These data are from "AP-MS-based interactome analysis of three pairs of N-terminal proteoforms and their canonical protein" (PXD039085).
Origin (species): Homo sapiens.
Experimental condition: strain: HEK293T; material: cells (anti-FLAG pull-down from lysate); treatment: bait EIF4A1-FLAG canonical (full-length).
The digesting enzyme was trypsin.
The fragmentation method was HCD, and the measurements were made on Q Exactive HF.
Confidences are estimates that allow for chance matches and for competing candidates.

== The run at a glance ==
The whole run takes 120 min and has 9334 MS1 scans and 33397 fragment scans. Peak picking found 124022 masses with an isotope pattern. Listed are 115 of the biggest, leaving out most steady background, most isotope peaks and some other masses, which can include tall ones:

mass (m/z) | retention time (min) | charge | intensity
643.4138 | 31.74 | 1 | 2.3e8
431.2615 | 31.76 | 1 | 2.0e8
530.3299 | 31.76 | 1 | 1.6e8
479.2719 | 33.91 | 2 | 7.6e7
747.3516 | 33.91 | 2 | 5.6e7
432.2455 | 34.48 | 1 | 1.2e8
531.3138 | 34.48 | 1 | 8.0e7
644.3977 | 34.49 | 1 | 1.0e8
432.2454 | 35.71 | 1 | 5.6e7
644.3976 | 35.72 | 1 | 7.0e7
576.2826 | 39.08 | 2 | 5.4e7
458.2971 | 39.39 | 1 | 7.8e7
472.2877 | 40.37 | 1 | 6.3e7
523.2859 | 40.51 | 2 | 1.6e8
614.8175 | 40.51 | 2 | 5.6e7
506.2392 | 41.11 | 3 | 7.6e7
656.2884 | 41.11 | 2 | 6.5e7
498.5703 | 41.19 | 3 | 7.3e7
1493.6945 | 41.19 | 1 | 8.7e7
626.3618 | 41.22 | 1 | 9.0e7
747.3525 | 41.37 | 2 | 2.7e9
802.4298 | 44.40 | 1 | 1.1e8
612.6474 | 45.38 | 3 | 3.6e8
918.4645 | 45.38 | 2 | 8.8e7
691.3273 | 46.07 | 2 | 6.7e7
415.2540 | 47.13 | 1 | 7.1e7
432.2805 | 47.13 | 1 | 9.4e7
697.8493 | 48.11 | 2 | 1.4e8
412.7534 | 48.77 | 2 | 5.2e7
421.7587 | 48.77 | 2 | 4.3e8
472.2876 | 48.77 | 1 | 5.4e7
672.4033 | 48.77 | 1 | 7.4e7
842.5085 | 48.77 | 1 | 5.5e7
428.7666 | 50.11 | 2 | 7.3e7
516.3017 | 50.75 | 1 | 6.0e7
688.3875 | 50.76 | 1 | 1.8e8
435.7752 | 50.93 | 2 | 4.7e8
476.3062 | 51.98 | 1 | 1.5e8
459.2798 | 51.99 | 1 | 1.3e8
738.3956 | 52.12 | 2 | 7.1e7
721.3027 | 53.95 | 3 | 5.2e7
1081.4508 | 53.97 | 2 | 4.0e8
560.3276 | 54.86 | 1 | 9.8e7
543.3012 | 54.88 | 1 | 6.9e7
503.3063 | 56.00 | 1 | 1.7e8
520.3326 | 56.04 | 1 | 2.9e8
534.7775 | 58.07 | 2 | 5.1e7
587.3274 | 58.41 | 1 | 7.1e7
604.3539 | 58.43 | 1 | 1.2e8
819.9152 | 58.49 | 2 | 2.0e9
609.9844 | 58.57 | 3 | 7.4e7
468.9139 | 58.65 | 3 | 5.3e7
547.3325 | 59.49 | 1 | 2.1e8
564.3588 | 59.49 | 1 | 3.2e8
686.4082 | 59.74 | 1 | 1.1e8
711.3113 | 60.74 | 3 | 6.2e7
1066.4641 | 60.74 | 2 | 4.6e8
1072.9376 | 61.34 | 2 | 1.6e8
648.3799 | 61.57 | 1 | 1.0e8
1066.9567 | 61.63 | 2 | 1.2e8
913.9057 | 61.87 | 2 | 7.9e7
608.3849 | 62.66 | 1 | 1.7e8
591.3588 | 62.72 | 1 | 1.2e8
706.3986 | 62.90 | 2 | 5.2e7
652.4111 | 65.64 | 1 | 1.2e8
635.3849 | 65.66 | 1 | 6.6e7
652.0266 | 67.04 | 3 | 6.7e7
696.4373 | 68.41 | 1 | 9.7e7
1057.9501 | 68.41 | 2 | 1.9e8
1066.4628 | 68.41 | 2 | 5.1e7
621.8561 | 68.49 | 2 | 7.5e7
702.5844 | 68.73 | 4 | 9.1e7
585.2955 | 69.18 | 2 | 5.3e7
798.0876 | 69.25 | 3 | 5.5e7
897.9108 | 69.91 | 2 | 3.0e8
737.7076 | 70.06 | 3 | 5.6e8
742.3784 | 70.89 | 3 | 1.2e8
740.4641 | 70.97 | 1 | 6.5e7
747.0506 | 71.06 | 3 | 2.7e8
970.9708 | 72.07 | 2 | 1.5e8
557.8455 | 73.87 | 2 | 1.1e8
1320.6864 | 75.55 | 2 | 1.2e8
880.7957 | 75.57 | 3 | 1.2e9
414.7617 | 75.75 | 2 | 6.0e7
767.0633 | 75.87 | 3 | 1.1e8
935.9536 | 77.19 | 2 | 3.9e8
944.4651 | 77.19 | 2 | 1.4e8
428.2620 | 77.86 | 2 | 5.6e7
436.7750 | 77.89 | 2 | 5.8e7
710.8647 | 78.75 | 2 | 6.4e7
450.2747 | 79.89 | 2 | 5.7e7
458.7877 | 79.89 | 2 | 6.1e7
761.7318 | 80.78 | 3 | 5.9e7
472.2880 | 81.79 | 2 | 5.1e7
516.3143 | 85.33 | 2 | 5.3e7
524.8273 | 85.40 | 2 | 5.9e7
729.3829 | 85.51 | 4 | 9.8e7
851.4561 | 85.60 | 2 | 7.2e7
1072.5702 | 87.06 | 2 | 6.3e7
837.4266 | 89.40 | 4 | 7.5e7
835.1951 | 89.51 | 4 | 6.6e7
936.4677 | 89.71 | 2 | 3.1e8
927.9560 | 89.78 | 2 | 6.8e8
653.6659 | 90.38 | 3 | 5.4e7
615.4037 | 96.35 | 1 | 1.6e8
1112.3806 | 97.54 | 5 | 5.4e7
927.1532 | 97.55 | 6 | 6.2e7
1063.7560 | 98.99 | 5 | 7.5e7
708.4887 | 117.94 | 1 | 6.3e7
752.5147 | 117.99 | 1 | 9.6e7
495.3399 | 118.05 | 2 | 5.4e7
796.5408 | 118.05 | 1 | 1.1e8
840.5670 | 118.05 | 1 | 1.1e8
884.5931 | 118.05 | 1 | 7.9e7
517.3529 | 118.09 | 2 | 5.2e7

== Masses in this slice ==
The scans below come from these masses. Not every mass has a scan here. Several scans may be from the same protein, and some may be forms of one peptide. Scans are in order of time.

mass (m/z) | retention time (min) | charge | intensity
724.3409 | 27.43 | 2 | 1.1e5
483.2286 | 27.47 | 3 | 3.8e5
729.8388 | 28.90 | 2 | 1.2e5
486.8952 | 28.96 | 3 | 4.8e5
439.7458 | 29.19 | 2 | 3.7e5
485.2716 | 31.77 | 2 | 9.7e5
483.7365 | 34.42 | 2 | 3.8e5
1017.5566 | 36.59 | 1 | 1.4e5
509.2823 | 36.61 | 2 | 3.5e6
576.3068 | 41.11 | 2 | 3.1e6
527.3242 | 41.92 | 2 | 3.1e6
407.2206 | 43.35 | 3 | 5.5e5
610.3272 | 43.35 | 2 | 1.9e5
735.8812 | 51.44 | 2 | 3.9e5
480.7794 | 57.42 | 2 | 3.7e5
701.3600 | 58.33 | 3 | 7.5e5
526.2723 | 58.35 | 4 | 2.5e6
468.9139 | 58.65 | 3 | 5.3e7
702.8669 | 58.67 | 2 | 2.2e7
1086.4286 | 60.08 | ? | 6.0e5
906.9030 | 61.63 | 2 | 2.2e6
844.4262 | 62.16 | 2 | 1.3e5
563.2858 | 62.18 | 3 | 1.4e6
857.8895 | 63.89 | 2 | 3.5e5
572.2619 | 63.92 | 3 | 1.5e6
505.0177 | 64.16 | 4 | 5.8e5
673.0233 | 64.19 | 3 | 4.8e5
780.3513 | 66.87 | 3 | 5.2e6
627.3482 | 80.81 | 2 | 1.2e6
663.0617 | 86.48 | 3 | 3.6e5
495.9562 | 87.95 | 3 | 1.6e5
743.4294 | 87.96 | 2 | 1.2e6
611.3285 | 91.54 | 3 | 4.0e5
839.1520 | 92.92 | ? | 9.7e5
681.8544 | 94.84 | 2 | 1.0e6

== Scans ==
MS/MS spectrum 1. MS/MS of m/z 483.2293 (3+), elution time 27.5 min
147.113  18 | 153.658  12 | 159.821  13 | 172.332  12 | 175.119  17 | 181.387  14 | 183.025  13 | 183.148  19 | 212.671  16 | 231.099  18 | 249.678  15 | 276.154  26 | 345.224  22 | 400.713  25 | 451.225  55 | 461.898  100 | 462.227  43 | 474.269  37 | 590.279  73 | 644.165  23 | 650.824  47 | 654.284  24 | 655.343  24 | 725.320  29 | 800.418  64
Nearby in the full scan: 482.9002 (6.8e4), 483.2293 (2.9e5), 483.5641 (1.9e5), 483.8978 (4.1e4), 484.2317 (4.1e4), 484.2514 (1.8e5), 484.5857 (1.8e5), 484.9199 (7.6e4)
Best candidate: M[+15.9949]GGEEKPIGAGEEK 90%
Protein: Threonine--tRNA ligase 1, cytoplasmic (TARS1, P26639)
Annotated peaks: 147.113 is y1, 276.154 is y2, 400.713 is y8 2+, 461.898 is precursor-CH4SO 3+, 590.279 is y6, 650.824 is y13 2+, 800.418 is y8

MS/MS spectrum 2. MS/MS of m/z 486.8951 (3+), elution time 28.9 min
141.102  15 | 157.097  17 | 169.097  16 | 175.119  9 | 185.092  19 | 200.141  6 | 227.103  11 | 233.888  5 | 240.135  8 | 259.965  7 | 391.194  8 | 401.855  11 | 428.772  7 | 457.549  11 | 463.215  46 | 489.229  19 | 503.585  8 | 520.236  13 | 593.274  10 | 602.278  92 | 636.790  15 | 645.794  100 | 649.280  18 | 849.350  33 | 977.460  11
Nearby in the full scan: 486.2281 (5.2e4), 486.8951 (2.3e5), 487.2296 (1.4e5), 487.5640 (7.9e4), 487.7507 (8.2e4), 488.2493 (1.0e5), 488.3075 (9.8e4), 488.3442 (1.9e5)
Best candidate: APSPEKAEEESER 99%
Protein: Asparagine synthetase [glutamine-hydrolyzing] (ASNS, P08243)
Annotated peaks: 141.102 is a2, 157.097 is internal PS-CO, 169.097 is b2, 175.119 is y1, 185.092 is internal PS, 200.141 is internal KA, 227.103 is internal PE, 391.194 is y3, 401.855 is y10 3+, 463.215 is y12 3+, 489.229 is y8 2+, 520.236 is y4, 593.274 is y10-H2O 2+, 602.278 is y10 2+, 636.790 is y11-H2O 2+, 645.794 is y11 2+, 649.280 is y5, 977.460 is y8

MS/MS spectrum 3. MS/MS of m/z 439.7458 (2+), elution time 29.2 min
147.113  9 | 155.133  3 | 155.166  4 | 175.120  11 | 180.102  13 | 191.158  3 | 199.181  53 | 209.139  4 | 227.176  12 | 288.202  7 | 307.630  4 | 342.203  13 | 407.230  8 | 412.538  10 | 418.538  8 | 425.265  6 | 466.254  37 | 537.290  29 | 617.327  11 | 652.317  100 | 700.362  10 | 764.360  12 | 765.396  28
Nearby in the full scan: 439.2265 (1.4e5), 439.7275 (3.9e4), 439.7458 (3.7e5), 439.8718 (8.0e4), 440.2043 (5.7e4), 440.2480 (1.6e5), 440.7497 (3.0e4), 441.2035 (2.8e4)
Best candidate: IIDAPGHR 99%
Protein: Elongation factor 1-alpha 1 (EEF1A1, P68104) (or a close relative)
Annotated peaks: 175.120 is y1, 199.181 is a2, 227.176 is b2, 342.203 is b3, 466.254 is y4, 537.290 is y5, 652.317 is y6, 765.396 is y7

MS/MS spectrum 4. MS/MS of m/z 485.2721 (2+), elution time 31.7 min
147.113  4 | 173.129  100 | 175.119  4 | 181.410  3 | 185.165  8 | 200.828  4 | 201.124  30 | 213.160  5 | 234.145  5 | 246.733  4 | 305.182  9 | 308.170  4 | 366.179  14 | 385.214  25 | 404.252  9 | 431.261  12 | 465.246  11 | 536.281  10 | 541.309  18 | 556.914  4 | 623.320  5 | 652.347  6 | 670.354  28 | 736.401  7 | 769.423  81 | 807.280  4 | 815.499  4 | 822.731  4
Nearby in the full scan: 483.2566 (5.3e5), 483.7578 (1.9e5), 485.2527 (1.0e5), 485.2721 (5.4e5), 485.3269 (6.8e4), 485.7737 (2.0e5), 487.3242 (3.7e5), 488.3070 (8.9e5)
Best candidate: SIVEHVASK 99%
Protein: Phosphoserine phosphatase (PSPH, P78330)
Annotated peaks: 147.113 is y1, 173.129 is a2, 185.165 is internal IV-CO, 201.124 is b2, 213.160 is internal IV, 234.145 is y2, 305.182 is y3, 308.170 is internal HVA, 366.179 is internal VEH, 385.214 is y7 2+, 404.252 is y4, 465.246 is internal VEHV, 541.309 is y5, 652.347 is y6-H2O, 670.354 is y6, 736.401 is b7, 769.423 is y7

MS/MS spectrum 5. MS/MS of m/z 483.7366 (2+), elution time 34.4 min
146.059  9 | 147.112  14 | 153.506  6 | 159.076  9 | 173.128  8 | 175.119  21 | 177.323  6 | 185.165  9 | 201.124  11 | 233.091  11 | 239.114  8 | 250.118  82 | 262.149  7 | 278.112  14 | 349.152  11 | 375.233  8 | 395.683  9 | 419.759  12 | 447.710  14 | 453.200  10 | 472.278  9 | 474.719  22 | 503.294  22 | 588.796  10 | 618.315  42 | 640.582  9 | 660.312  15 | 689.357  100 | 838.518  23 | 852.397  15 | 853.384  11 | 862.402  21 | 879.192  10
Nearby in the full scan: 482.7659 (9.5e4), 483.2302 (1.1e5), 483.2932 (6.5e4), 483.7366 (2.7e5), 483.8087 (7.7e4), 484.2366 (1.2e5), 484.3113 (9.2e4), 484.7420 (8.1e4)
Best candidate: NYADQISR 99%
Protein: C-Jun-amino-terminal kinase-interacting protein 4 (SPAG9, O60271) (or a close relative)
Annotated peaks: 173.128 is internal IS-CO, 175.119 is y1, 201.124 is internal IS, 250.118 is a2, 262.149 is y2, 278.112 is b2, 349.152 is b3, 375.233 is y3, 503.294 is y4, 618.315 is y5, 689.357 is y6

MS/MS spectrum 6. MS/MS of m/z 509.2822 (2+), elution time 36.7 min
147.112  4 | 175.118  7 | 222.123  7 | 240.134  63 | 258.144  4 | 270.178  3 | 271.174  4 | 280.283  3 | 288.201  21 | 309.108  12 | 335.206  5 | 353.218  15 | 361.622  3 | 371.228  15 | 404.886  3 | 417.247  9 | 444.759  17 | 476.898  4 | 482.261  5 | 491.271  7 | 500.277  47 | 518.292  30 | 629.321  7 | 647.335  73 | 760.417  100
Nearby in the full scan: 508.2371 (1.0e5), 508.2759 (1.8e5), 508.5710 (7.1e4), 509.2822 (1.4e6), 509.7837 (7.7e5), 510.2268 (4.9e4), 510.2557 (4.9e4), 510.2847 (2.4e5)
Best candidate: EKIETELR 99%
Protein: 14-3-3 protein zeta/delta (YWHAZ, P63104)
Annotated peaks: 175.118 is y1, 240.134 is b2-H2O, 258.144 is b2, 271.174 is y2-NH3, 288.201 is y2, 353.218 is b3-H2O, 371.228 is b3, 417.247 is y3, 444.759 is y7 2+, 482.261 is b4-H2O, 518.292 is y4, 629.321 is y5-H2O, 647.335 is y5, 760.417 is y6

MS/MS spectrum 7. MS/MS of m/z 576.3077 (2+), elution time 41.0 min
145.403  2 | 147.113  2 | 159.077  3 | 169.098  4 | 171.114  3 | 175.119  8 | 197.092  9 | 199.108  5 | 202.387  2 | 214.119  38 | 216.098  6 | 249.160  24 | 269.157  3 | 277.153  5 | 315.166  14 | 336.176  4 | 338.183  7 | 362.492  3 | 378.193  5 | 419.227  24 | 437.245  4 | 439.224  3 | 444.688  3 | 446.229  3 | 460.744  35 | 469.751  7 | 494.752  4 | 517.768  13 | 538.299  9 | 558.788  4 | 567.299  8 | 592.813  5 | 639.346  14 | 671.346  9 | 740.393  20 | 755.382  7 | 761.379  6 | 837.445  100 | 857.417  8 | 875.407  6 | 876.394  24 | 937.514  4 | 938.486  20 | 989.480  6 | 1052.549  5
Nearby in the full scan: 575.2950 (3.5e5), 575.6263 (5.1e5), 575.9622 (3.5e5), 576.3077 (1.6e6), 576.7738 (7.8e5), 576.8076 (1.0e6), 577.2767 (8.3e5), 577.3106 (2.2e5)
Best candidate: VNTPTTTVYR 99%
Protein: Threonine--tRNA ligase 1, cytoplasmic (TARS1, P26639)
Annotated peaks: 171.114 is internal TP-CO, 175.119 is y1, 197.092 is b2-NH3, 199.108 is internal TP, 214.119 is b2, 216.098 is internal NT, 315.166 is b3, 338.183 is y2, 419.227 is y7 2+, 460.744 is y8-H2O 2+, 469.751 is y8 2+, 517.768 is y9-H2O 2+, 538.299 is y4, 567.299 is precursor-H2O 2+, 639.346 is y5, 740.393 is y6, 837.445 is y7, 938.486 is y8

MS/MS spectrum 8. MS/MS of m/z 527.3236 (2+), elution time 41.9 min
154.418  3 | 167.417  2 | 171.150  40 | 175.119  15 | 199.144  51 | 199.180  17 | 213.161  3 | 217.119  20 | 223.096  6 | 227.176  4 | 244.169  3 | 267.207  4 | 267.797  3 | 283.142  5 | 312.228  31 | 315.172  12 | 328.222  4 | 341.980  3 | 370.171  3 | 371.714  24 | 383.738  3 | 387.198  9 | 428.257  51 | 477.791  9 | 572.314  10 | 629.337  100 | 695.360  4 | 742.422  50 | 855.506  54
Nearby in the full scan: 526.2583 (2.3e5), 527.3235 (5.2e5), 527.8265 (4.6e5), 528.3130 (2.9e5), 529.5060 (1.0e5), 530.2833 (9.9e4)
Best candidate: VVLIGGKPDR 99%
Protein: Heterogeneous nuclear ribonucleoprotein K (HNRNPK, P61978)
Annotated peaks: 171.150 is a2, 175.119 is y1, 199.144 is b2, 199.180 is internal LI-CO, 213.161 is internal VL, 227.176 is internal LI, 312.228 is b3, 315.172 is y6 2+, 370.171 is y3-NH3, 371.714 is y7 2+, 387.198 is y3, 428.257 is y8 2+, 477.791 is y9 2+, 572.314 is y5, 629.337 is y6, 742.422 is y7, 855.506 is y8

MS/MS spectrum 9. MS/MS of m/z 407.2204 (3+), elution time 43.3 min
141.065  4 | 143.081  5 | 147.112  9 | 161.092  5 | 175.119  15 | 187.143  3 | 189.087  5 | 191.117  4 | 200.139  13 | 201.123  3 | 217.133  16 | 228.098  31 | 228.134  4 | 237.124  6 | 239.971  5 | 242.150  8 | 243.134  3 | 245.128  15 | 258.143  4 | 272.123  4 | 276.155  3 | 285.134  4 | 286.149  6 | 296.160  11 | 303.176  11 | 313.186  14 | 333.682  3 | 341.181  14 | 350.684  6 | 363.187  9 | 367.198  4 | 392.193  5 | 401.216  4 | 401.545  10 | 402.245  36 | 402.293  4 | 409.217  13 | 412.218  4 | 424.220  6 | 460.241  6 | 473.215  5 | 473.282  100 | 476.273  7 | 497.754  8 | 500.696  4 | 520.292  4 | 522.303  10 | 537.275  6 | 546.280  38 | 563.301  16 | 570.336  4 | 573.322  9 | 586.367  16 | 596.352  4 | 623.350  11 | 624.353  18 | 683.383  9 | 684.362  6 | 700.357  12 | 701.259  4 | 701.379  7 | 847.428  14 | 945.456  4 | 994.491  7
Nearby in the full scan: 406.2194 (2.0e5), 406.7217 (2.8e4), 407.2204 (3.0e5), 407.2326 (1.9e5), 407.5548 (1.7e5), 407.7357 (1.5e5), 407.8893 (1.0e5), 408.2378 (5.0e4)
Best candidate: KPFFHSLSEK 99%
Protein: Thioredoxin (TXN, P10599)
Annotated peaks: 147.112 is y1, 258.143 is y2-H2O, 276.155 is y2, 350.684 is y6 2+, 363.187 is y3, 401.216 is precursor-H2O 3+, 401.545 is precursor-NH3 3+, 424.220 is y7 2+, 476.273 is y4, 497.754 is y8 2+, 520.292 is b4, 537.275 is b9 2+, 546.280 is y9 2+, 563.301 is y5, 700.357 is y6, 847.428 is y7, 994.491 is y8

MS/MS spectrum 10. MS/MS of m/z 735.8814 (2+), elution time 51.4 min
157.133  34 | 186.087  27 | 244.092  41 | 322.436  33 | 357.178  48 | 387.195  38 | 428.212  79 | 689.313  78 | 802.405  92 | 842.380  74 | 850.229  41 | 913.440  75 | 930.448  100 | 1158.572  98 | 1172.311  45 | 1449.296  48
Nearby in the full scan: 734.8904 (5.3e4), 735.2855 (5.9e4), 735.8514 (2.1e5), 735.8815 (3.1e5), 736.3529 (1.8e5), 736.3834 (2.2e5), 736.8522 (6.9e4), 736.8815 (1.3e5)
Best candidate: ALQDLQLDQGNQK 90%
Protein: Leucine zipper transcription factor-like protein 1 (LZTFL1, Q9NQ48)
Annotated peaks: 157.133 is a2, 186.087 is internal QG, 244.092 is internal QD, 357.178 is internal LQD, 428.212 is b4, 689.313 is y6, 802.405 is y7, 913.440 is y8-NH3, 930.448 is y8, 1158.572 is y10

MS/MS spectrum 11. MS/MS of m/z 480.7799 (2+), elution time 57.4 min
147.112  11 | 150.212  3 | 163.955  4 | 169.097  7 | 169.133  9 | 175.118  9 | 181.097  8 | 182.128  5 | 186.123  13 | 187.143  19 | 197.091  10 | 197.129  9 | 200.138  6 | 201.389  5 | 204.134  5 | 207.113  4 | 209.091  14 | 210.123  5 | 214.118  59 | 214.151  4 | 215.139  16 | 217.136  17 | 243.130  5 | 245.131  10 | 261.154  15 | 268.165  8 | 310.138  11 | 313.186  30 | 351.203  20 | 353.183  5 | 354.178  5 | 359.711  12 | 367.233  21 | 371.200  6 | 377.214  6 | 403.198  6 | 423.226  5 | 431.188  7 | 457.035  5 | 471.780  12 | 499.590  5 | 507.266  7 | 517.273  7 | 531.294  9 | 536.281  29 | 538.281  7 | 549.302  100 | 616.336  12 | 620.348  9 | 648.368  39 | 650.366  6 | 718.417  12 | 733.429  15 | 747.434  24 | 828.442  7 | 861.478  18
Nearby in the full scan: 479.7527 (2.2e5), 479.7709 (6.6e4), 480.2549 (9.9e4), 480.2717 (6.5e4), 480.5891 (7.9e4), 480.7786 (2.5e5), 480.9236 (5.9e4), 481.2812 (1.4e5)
Best candidate: VNVVPTFGK 99%
Protein: Ubiquitin-like FUBI-ribosomal protein eS30 fusion protein (FAU, P62861)
Annotated peaks: 147.112 is y1, 169.133 is internal VP-CO, 186.123 is a2, 197.091 is b2-NH3, 197.129 is internal VP, 204.134 is y2, 214.118 is b2, 313.186 is b3, 351.203 is y3, 403.198 is internal PTFG, 531.294 is y5-H2O, 549.302 is y5, 648.368 is y6, 747.434 is y7, 861.478 is y8

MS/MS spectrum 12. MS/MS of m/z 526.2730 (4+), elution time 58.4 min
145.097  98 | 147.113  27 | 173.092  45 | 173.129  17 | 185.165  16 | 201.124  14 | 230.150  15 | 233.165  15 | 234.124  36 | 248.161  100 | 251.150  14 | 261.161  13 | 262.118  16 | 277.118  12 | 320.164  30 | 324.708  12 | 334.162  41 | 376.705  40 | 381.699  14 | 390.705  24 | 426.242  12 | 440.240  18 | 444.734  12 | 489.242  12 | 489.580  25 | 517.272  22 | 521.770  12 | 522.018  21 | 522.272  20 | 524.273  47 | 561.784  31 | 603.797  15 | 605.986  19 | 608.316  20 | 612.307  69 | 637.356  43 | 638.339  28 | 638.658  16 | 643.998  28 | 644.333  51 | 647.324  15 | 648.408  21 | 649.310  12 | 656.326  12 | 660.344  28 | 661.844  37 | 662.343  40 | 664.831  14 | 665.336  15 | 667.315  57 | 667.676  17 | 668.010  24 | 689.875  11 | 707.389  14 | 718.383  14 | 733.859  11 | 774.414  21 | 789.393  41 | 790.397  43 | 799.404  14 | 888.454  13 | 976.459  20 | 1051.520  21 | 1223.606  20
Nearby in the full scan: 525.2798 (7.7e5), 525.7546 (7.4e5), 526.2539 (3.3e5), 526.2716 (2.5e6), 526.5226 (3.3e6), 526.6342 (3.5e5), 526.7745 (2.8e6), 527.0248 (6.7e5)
Best candidate: TANKDHLVTAYNHLFETK 99%
Protein: Peptidyl-prolyl cis-trans isomerase FKBP3 (FKBP3, Q00688)
Annotated peaks: 145.097 is a2, 147.113 is y1, 173.092 is b2, 173.129 is internal VT-CO, 201.124 is internal VT, 230.150 is y2-H2O, 233.165 is internal LF-CO, 248.161 is y2, 251.150 is internal HL, 261.161 is internal LF, 277.118 is internal FE, 334.162 is b6 2+, 381.699 is b7-H2O 2+, 390.705 is b7 2+, 440.240 is b8 2+, 444.734 is y7 2+, 489.242 is b13 3+, 517.272 is b10-H2O 2+, 521.770 is precursor-H2O 4+, 522.018 is precursor-NH3 4+, 522.272 is precursor-NH3 4+ M+1, 524.273 is y4, 561.784 is y9 2+, 603.797 is y10-NH3 2+, 605.986 is y15 3+, 612.307 is y10 2+, 637.356 is y5, 643.998 is y16 3+, 644.333 is y16 3+ M+1, 649.310 is b6-H2O, 656.326 is b12-NH3 2+, 661.844 is y11 2+, 662.343 is y11 2+ M+1, 664.831 is b12 2+, 665.336 is b12 2+ M+1, 667.315 is b6, 667.676 is y17 3+, 668.010 is y17 3+ M+1, 718.383 is y12 2+, 774.414 is y6, 888.454 is y7, 1051.520 is y8, 1223.606 is y10

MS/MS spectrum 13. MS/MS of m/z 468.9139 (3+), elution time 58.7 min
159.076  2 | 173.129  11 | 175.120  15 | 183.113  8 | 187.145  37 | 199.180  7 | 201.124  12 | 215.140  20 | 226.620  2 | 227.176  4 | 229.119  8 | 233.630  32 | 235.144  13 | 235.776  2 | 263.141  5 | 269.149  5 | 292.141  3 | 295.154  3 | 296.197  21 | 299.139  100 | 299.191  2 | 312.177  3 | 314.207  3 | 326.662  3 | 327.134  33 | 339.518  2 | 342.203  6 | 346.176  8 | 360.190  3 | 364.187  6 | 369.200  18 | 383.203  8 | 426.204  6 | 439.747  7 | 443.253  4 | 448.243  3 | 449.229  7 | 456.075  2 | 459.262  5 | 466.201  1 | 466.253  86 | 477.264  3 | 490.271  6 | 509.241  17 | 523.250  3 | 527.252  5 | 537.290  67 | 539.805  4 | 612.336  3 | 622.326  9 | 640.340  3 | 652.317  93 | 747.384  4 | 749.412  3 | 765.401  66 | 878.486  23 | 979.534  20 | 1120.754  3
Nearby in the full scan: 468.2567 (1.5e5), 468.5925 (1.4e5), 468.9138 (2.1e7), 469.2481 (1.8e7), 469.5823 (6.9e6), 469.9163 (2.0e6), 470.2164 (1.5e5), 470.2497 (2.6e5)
Compared with scan 3, the neutral mass is about 526.24 Da heavier. Recurring here: that scan's y1, y4, y5, y6 and y7.
Best candidate: YYVTIIDAPGHR 99%
Protein: Elongation factor 1-alpha 1 (EEF1A1, P68104) (or a close relative)
Annotated peaks: 173.129 is internal VT-CO, 175.120 is y1, 183.113 is internal VT-H2O, 187.145 is internal TI-CO, 199.180 is internal II-CO, 201.124 is internal VT, 215.140 is internal TI, 227.176 is internal II, 229.119 is internal ID, 233.630 is y4 2+, 235.144 is internal YV-CO, 263.141 is internal YV, 269.149 is y5 2+, 292.141 is internal PGH, 295.154 is y2-NH3, 296.197 is internal VTI-H2O, 299.139 is a2, 312.177 is y2, 314.207 is internal VTI, 326.662 is y6 2+, 327.134 is b2, 342.203 is internal IID, 346.176 is internal YVT-H2O, 364.187 is internal YVT, 369.200 is y3, 383.203 is y7 2+, 426.204 is b3, 439.747 is y8 2+, 443.253 is internal TIID, 448.243 is y4-H2O, 449.229 is y4-NH3, 466.253 is y4, 490.271 is y9 2+, 509.241 is b4-H2O, 527.252 is b4, 537.290 is y5, 539.805 is y10 2+, 612.336 is y11-H2O 2+, 622.326 is b5-H2O, 640.340 is b5, 652.317 is y6, 747.384 is y7-H2O, 765.401 is y7, 878.486 is y8, 979.534 is y9

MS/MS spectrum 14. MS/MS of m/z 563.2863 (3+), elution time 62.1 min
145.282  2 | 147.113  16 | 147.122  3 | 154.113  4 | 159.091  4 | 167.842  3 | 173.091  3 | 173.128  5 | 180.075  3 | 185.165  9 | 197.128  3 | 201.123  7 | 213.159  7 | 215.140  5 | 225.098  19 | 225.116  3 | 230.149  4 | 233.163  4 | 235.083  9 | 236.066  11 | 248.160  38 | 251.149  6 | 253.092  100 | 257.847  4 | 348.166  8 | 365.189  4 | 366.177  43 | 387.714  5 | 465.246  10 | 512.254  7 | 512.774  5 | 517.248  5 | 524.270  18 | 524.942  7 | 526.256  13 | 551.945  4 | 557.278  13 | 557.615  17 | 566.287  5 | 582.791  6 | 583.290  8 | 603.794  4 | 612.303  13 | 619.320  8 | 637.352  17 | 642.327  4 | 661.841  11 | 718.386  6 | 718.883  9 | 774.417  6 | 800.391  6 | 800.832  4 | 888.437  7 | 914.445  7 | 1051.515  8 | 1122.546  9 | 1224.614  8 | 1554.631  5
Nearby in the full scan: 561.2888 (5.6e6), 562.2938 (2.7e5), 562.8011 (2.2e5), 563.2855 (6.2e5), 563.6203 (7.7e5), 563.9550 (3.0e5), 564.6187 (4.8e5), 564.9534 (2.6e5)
Against scan 12, the neutral mass is about 414.23 Da lighter. The peaks in common include scan 12's y1, y2, y4, y5, y6, y10 2+, y11 2+ and y12 2+. Moved by the same mass: that scan's b6 to 253.092 (b2 here).
Best candidate: DHLVTAYNHLFETK 99%
Protein: Peptidyl-prolyl cis-trans isomerase FKBP3 (FKBP3, Q00688)
Annotated peaks: 147.113 is y1, 173.091 is internal TA, 173.128 is internal VT-CO, 185.165 is internal LV-CO, 201.123 is internal VT, 213.159 is internal LV, 225.098 is a2, 230.149 is y2-H2O, 235.083 is b2-H2O, 248.160 is y2, 251.149 is internal HL, 253.092 is b2, 348.166 is b3-H2O, 366.177 is b3, 387.714 is y6 2+, 465.246 is b4, 517.248 is b9-H2O 2+, 524.270 is y4, 524.942 is y13 3+, 526.256 is b9 2+, 557.278 is precursor-H2O 3+, 557.615 is precursor-NH3 3+, 566.287 is b5, 582.791 is b10 2+, 583.290 is b10 2+ M+1, 603.794 is y10-NH3 2+, 612.303 is y10 2+, 619.320 is b6-H2O, 637.352 is y5, 661.841 is y11 2+, 718.386 is y12 2+, 718.883 is y12 2+ M+1, 774.417 is y6, 800.391 is b7, 914.445 is b8, 1051.515 is b9, 1122.546 is y9

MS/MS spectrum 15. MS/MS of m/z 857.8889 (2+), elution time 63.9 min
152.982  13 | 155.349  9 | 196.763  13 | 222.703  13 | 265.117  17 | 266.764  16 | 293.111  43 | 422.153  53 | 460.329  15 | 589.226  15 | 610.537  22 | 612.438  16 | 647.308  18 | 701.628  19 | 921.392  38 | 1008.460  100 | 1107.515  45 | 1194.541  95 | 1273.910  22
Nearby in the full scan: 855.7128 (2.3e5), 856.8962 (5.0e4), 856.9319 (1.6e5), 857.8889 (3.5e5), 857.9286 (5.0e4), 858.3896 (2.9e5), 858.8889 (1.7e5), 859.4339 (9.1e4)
Best candidate: YEEVSVSGFEEFHR 90%
Protein: Thioredoxin domain-containing protein 17 (TXNDC17, Q9BRA2)
Annotated peaks: 265.117 is a2, 293.111 is b2, 422.153 is b3, 647.308 is y11 2+, 1008.460 is y8, 1107.515 is y9, 1194.541 is y10

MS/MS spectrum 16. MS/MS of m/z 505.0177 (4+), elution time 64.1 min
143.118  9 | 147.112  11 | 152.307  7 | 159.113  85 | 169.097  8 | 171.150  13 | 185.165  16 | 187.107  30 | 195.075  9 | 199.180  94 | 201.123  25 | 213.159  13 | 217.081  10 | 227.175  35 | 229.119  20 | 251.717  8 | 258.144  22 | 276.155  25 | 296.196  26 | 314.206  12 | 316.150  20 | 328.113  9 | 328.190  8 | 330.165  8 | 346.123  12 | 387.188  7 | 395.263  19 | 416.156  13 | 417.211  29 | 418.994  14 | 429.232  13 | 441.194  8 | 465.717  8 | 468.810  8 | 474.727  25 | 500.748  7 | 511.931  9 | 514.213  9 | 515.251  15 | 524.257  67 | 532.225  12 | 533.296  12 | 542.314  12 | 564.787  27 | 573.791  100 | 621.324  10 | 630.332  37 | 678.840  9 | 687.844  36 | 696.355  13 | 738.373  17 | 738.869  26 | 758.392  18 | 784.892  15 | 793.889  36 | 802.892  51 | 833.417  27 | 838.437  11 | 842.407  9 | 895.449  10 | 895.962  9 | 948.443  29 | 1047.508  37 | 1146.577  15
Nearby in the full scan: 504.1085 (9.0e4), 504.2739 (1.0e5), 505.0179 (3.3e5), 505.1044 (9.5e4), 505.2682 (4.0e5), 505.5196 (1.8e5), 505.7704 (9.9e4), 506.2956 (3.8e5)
Best candidate: LISVETDIVVDHYKEEK 99%
Protein: Heat shock protein 75 kDa, mitochondrial (TRAP1, Q12931)
Annotated peaks: 147.112 is y1, 159.113 is internal SV-CO, 169.097 is internal SV-H2O, 185.165 is internal IV-CO, 187.107 is internal SV, 199.180 is a2, 201.123 is internal IS, 213.159 is internal IV, 217.081 is internal TD, 227.175 is b2, 229.119 is internal VE, 258.144 is y2-H2O, 276.155 is y2, 296.196 is b3-H2O, 314.206 is b3, 316.150 is internal SVE, 328.113 is internal ETD-H2O, 330.165 is internal VET, 346.123 is internal ETD, 387.188 is y3-H2O, 395.263 is b4-H2O, 416.156 is internal DHY, 417.211 is y6 2+, 429.232 is internal ISVE, 465.717 is y7-H2O 2+, 474.727 is y7 2+, 515.251 is y8-H2O 2+, 524.257 is y8 2+, 533.296 is y4, 542.314 is b5, 564.787 is y9-H2O 2+, 573.791 is y9 2+, 621.324 is y10-H2O 2+, 630.332 is y10 2+, 678.840 is y11-H2O 2+, 687.844 is y11 2+, 696.355 is y5, 738.373 is y12 2+, 738.869 is y12 2+ M+1, 758.392 is b7, 793.889 is y13-H2O 2+, 802.892 is y13 2+, 833.417 is y6, 948.443 is y7, 1047.508 is y8, 1146.577 is y9

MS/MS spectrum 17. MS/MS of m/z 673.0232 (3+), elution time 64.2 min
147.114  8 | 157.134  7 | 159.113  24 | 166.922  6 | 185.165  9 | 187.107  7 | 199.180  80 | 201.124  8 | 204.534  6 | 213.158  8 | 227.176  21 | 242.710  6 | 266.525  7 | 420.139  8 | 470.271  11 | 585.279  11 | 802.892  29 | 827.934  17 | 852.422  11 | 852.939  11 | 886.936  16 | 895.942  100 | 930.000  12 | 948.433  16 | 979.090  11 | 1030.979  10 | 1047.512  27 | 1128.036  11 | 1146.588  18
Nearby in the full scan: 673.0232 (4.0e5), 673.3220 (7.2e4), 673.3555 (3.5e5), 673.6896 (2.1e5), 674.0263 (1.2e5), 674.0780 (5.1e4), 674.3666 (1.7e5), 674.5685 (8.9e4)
The same neutral mass as scan 16, at another charge and at about the same time. Shared peaks include scan 16's b2, y1, y7, y8, y9 and y13 2+.
Best candidate: LISVETDIVVDHYKEEK 90%
Protein: Heat shock protein 75 kDa, mitochondrial (TRAP1, Q12931)
Annotated peaks: 147.114 is y1, 159.113 is internal SV-CO, 185.165 is internal IV-CO, 187.107 is internal SV, 199.180 is a2, 201.124 is internal IS, 213.158 is internal IV, 227.176 is b2, 802.892 is y13 2+, 852.422 is y14 2+, 886.936 is y15-H2O 2+, 895.942 is y15 2+, 948.433 is y7, 1047.512 is y8, 1146.588 is y9

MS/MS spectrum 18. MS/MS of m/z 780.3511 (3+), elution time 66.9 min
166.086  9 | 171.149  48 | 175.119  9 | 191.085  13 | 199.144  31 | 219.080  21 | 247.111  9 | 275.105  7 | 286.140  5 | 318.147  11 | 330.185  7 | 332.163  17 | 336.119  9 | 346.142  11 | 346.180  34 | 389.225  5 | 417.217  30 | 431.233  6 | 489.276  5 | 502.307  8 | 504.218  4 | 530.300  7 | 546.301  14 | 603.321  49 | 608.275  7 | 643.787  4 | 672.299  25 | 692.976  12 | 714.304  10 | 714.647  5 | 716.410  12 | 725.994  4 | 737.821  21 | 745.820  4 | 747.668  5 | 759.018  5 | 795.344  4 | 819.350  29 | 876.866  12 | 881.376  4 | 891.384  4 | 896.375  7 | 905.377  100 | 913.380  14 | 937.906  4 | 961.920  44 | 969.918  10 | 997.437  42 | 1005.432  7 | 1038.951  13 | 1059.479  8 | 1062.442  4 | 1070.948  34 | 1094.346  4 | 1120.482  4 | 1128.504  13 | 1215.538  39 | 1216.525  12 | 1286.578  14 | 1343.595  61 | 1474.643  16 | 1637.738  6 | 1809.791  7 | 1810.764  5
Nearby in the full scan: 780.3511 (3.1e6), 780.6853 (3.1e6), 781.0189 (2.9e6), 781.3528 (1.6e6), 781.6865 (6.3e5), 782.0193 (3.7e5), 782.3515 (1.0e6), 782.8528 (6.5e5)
Best candidate: LMTEKADAEENLEDAM[+15.9949]EEVR 60%
Protein: G-protein coupled receptor-associated protein LMBRD2 (LMBRD2, Q68DH5), if the peptide is right
Annotated peaks: 175.119 is y1, 346.180 is b3, 603.321 is b5, 759.018 is precursor-CH4SO 3+, 997.437 is y17 2+, 1038.951 is y18-H2O 2+, 1286.578 is y11-CH4SO

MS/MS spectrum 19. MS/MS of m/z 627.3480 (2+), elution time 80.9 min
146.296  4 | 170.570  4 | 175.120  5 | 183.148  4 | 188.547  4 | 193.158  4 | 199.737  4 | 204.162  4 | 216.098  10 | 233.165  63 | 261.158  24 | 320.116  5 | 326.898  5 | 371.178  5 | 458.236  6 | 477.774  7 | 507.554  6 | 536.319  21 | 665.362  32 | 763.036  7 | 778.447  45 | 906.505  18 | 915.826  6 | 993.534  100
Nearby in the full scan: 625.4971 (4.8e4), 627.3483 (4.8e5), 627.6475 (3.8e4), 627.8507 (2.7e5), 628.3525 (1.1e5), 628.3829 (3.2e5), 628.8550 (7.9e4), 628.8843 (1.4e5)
Best candidate: FLSQLEITFR 99%
Protein: ATP-binding cassette sub-family E member 1 (ABCE1, P61221)
Annotated peaks: 175.120 is y1, 216.098 is internal SQ, 233.165 is a2, 261.158 is b2, 458.236 is b4-H2O, 536.319 is y4, 665.362 is y5, 778.447 is y6, 906.505 is y7, 993.534 is y8

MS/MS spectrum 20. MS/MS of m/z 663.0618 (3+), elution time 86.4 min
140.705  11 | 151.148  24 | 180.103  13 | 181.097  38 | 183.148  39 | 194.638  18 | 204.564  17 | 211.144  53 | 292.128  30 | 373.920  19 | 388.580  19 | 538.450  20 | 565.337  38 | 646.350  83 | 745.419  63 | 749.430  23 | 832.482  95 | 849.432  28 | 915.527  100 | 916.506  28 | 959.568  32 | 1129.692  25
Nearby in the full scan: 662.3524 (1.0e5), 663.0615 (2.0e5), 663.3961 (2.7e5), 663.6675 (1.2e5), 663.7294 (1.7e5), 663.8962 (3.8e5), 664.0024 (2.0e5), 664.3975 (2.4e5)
Best candidate: LPIPRPGEVLGLVGTNGIGK 90%
Protein: ATP-binding cassette sub-family E member 1 (ABCE1, P61221)
Annotated peaks: 183.148 is a2, 211.144 is b2, 565.337 is b11 2+, 646.350 is y7, 745.419 is y8, 832.482 is y17 2+, 915.527 is y10, 959.568 is b9

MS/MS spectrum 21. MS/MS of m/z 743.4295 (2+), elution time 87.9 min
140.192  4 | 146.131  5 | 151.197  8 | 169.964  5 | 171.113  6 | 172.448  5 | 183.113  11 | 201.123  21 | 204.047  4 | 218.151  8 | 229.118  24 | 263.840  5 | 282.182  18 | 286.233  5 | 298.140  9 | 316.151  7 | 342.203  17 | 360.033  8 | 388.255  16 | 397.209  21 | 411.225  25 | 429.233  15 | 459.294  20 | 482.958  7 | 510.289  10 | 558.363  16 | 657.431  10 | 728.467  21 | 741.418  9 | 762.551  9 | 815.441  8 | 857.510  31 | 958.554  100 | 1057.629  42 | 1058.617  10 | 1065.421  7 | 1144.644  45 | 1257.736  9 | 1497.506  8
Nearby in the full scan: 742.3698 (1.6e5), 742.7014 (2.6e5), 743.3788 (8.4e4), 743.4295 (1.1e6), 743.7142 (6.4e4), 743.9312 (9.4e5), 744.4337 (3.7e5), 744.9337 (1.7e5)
Best candidate: LDLSVTEAVVAGIAK 99%
Protein: Trifunctional purine biosynthetic protein adenosine-3 (GART, P22102)
Annotated peaks: 171.113 is internal AV, 201.123 is a2, 218.151 is y2, 229.118 is b2, 298.140 is internal DLS-H2O, 316.151 is internal DLS, 342.203 is b3, 388.255 is y4, 411.225 is b4-H2O, 429.233 is b4, 459.294 is y5, 510.289 is b5-H2O, 558.363 is y6, 657.431 is y7, 728.467 is y8, 857.510 is y9, 958.554 is y10, 1057.629 is y11, 1144.644 is y12, 1257.736 is y13

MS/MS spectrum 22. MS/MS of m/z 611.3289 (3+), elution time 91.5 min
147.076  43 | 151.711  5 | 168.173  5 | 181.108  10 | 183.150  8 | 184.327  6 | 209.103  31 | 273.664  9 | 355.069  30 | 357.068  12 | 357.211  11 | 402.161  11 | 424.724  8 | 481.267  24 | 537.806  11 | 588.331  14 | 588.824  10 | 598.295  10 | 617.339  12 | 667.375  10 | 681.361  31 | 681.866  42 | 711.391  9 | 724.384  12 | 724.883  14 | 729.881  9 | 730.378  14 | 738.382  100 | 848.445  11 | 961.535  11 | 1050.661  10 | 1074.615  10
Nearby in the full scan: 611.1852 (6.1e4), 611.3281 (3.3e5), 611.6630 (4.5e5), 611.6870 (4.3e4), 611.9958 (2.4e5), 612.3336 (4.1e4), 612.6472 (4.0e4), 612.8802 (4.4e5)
Best candidate: HAFEIIHLLTGENPLQ 99%
Protein: Small ribosomal subunit protein uS7 (RPS5, P46782)
Annotated peaks: 147.076 is y1, 181.108 is a2, 209.103 is b2, 357.211 is y3, 402.161 is internal TGEN, 424.724 is b7 2+, 481.267 is b8 2+, 537.806 is b9 2+, 588.331 is b10 2+, 598.295 is b5, 681.361 is b12 2+, 681.866 is b12 2+ M+1, 711.391 is b6, 729.881 is b13-NH3 2+, 730.378 is b13-NH3 2+ M+1, 738.382 is b13 2+, 848.445 is b7, 961.535 is b8, 1074.615 is b9

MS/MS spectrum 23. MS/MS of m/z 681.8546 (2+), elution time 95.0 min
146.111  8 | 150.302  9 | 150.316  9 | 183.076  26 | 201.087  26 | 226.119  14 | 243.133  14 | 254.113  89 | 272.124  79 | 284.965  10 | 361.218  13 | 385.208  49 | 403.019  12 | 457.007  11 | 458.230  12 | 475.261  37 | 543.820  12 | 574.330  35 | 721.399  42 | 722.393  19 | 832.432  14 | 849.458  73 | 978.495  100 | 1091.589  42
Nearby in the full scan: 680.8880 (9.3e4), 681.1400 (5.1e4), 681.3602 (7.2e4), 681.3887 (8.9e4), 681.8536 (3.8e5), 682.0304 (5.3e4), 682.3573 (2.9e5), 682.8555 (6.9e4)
Best candidate: [+42.0106]-ASALEQFVNSVR 99%
Protein: COP9 signalosome complex subunit 3 (COPS3, Q9UNS2)
Annotated peaks: 183.076 is b2-H2O, 201.087 is b2, 243.133 is internal LE, 254.113 is b3-H2O, 272.124 is b3, 361.218 is y3, 385.208 is b4, 475.261 is y4, 574.330 is y5, 721.399 is y6, 832.432 is y7-NH3, 849.458 is y7, 978.495 is y8, 1091.589 is y9

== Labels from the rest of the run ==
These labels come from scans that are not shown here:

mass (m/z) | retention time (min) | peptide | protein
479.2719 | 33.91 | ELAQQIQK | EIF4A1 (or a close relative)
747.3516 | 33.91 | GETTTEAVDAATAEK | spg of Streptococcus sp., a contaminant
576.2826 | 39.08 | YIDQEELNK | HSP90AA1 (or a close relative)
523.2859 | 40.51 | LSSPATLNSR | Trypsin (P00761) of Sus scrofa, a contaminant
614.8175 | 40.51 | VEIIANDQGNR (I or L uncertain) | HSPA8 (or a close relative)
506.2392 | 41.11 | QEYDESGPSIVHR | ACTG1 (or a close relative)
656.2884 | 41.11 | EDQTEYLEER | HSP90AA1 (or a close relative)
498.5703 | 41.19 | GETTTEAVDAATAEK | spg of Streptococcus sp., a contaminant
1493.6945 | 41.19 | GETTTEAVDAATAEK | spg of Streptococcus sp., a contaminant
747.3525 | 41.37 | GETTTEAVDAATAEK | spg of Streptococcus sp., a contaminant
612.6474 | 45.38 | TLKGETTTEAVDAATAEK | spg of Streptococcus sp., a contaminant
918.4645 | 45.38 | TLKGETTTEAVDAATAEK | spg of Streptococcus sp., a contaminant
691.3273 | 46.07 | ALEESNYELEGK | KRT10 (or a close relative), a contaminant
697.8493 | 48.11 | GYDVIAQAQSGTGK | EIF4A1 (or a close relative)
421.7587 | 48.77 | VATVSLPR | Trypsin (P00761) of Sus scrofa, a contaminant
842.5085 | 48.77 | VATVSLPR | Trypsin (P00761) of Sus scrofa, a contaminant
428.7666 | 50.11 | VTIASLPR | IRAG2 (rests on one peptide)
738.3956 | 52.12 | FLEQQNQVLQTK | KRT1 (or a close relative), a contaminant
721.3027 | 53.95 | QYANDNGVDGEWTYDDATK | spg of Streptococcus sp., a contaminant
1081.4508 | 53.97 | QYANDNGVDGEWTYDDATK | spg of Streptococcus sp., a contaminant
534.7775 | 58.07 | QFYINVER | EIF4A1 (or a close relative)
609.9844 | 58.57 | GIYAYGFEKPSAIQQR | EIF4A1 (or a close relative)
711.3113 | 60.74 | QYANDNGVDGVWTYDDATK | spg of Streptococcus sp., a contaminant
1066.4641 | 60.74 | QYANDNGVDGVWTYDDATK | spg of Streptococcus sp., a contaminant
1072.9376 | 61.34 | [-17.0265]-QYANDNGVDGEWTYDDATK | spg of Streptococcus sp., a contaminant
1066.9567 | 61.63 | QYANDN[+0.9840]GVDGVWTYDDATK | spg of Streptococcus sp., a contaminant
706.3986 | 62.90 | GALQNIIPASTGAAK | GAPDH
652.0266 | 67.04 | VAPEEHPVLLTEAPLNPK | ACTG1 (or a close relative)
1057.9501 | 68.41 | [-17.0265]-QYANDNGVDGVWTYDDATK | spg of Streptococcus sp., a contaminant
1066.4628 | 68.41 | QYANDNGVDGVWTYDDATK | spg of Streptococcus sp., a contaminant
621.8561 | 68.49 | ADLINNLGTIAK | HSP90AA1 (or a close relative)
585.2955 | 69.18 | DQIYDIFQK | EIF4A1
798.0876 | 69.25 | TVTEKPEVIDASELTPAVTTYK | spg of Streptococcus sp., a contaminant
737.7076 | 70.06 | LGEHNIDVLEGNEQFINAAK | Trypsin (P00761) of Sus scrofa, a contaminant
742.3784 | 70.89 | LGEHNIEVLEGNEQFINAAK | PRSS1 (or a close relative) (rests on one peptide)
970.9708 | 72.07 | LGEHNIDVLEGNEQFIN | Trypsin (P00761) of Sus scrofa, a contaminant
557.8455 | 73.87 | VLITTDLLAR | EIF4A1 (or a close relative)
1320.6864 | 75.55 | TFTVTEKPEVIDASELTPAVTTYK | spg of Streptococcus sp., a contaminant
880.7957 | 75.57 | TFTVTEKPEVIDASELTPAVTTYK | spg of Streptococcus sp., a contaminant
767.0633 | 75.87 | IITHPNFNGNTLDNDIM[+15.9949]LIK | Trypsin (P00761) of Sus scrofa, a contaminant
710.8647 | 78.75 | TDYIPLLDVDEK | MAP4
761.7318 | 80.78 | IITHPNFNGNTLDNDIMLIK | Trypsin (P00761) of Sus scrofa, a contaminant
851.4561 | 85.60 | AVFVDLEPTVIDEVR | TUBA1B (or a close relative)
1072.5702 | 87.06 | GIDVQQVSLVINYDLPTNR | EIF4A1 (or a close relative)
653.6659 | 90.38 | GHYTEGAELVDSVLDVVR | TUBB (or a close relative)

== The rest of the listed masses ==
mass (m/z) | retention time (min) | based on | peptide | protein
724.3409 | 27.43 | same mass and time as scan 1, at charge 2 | M[+15.9949]GGEEKPIGAGEEK | TARS1
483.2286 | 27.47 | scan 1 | M[+15.9949]GGEEKPIGAGEEK | TARS1
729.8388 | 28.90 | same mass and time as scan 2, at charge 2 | APSPEKAEEESER | ASNS
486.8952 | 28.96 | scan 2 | APSPEKAEEESER | ASNS
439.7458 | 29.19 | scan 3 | IIDAPGHR | EEF1A1 (or a close relative)
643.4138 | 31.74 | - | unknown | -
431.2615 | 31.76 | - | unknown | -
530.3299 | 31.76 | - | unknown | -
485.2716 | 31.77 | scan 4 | SIVEHVASK | PSPH
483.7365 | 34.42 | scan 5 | NYADQISR | SPAG9 (or a close relative)
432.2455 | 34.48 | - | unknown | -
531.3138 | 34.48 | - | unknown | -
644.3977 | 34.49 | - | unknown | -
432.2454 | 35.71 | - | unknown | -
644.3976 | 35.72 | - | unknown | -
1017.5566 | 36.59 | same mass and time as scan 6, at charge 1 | EKIETELR | YWHAZ
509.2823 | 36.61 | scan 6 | EKIETELR | YWHAZ
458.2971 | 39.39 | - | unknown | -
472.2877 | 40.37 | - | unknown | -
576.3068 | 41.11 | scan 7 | VNTPTTTVYR | TARS1
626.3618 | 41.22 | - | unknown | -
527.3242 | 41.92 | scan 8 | VVLIGGKPDR | HNRNPK
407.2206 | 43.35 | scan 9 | KPFFHSLSEK | TXN
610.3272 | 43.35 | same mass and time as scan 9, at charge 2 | KPFFHSLSEK | TXN
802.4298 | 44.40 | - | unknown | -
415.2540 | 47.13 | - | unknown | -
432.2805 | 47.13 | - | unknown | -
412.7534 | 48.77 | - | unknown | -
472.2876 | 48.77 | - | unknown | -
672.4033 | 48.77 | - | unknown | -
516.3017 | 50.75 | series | likely a PEG-type polymer or detergent, in a series 44.026 Da apart in neutral mass | -
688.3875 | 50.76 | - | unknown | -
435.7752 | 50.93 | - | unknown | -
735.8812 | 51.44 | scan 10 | ALQDLQLDQGNQK | LZTFL1
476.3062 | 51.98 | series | likely a PEG-type polymer or detergent, in a series 44.026 Da apart in neutral mass | -
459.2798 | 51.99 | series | likely a PEG-type polymer or detergent, in a series 44.026 Da apart in neutral mass | -
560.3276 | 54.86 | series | likely a PEG-type polymer or detergent, in a series 44.026 Da apart in neutral mass | -
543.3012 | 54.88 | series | likely a PEG-type polymer or detergent, in a series 44.026 Da apart in neutral mass | -
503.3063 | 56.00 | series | likely a PEG-type polymer or detergent, in a series 44.026 Da apart in neutral mass | -
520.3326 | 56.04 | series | likely a PEG-type polymer or detergent, in a series 44.026 Da apart in neutral mass | -
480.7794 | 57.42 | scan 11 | VNVVPTFGK | FAU
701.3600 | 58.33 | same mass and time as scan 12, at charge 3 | TANKDHLVTAYNHLFETK | FKBP3
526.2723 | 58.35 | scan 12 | TANKDHLVTAYNHLFETK | FKBP3
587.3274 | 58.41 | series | likely a PEG-type polymer or detergent, in a series 44.026 Da apart in neutral mass | -
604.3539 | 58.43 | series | likely a PEG-type polymer or detergent, in a series 44.026 Da apart in neutral mass | -
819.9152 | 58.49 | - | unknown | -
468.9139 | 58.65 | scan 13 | YYVTIIDAPGHR | EEF1A1 (or a close relative)
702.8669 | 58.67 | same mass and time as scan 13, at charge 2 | YYVTIIDAPGHR | EEF1A1 (or a close relative)
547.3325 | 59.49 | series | likely a PEG-type polymer or detergent, in a series 44.026 Da apart in neutral mass | -
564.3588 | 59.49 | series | likely a PEG-type polymer or detergent, in a series 44.026 Da apart in neutral mass | -
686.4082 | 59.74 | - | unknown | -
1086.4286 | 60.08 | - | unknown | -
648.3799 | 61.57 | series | likely a PEG-type polymer or detergent, in a series 44.026 Da apart in neutral mass | -
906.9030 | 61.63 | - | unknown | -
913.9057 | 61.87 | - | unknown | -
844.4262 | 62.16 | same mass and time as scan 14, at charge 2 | DHLVTAYNHLFETK | FKBP3
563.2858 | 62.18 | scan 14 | DHLVTAYNHLFETK | FKBP3
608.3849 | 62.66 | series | likely a PEG-type polymer or detergent, in a series 44.026 Da apart in neutral mass | -
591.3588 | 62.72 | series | likely a PEG-type polymer or detergent, in a series 44.026 Da apart in neutral mass | -
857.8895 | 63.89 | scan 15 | YEEVSVSGFEEFHR | TXNDC17
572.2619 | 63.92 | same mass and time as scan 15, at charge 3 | YEEVSVSGFEEFHR | TXNDC17
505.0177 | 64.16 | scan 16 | LISVETDIVVDHYKEEK | TRAP1
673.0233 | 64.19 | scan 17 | LISVETDIVVDHYKEEK | TRAP1
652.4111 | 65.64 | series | likely a PEG-type polymer or detergent, in a series 44.026 Da apart in neutral mass | -
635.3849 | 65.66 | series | likely a PEG-type polymer or detergent, in a series 44.026 Da apart in neutral mass | -
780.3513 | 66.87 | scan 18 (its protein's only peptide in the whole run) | LMTEKADAEENLEDAM[+15.9949]EEVR (uncertain) | LMBRD2, if the peptide is right (rests on one peptide)
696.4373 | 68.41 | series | likely a PEG-type polymer or detergent, in a series 44.026 Da apart in neutral mass | -
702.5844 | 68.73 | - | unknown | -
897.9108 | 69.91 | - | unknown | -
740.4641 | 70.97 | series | likely a PEG-type polymer or detergent, in a series 44.026 Da apart in neutral mass | -
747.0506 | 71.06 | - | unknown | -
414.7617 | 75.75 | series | likely a PEG-type polymer or detergent, in a series 44.026 Da apart in neutral mass | -
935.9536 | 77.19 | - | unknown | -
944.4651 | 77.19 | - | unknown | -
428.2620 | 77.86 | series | likely a PEG-type polymer or detergent, in a series 44.026 Da apart in neutral mass | -
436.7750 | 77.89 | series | likely a PEG-type polymer or detergent, in a series 44.026 Da apart in neutral mass | -
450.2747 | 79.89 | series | likely a PEG-type polymer or detergent, in a series 44.026 Da apart in neutral mass | -
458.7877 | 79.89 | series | likely a PEG-type polymer or detergent, in a series 44.026 Da apart in neutral mass | -
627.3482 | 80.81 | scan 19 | FLSQLEITFR | ABCE1
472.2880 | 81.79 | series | likely a PEG-type polymer or detergent, in a series 44.026 Da apart in neutral mass | -
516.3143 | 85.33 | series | likely a PEG-type polymer or detergent, in a series 44.026 Da apart in neutral mass | -
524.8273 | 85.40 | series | likely a PEG-type polymer or detergent, in a series 44.026 Da apart in neutral mass | -
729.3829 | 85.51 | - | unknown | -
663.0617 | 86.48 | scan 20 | LPIPRPGEVLGLVGTNGIGK | ABCE1
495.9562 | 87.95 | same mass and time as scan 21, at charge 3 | LDLSVTEAVVAGIAK | GART
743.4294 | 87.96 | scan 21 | LDLSVTEAVVAGIAK | GART
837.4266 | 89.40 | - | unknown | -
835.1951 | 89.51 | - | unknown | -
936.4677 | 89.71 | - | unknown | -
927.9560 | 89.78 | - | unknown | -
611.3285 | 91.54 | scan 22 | HAFEIIHLLTGENPLQ | RPS5
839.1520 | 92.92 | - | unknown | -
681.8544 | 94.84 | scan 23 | [+42.0106]-ASALEQFVNSVR | COPS3
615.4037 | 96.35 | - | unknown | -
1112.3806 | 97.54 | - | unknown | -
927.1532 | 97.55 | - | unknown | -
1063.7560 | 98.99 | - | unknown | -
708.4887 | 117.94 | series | likely a PEG-type polymer or detergent, in a series 44.026 Da apart in neutral mass | -
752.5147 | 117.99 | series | likely a PEG-type polymer or detergent, in a series 44.026 Da apart in neutral mass | -
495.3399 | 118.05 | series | likely a PEG-type polymer or detergent, in a series 44.026 Da apart in neutral mass | -
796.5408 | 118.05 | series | likely a PEG-type polymer or detergent, in a series 44.026 Da apart in neutral mass | -
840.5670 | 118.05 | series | likely a PEG-type polymer or detergent, in a series 44.026 Da apart in neutral mass | -
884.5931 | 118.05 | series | likely a PEG-type polymer or detergent, in a series 44.026 Da apart in neutral mass | -
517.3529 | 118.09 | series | likely a PEG-type polymer or detergent, in a series 44.026 Da apart in neutral mass | -

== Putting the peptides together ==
- Scans 1 and 7: 2 peptides of Threonine--tRNA ligase 1, cytoplasmic (TARS1, P26639). These scans cover residues 13-26 and 244-253 of its 723 residues.
- Scans 3 and 13: 2 peptides of Elongation factor 1-alpha 1 (EEF1A1, P68104). These scans cover residues 85-96 of its 462 residues. Each could also come from a close relative.
- Scans 12 and 14: 2 peptides of Peptidyl-prolyl cis-trans isomerase FKBP3 (FKBP3, Q00688). These scans cover residues 53-70 of its 224 residues.
- Scans 19 and 20: 2 peptides of ATP-binding cassette sub-family E member 1 (ABCE1, P61221). These scans cover residues 97-116 and 558-567 of its 599 residues.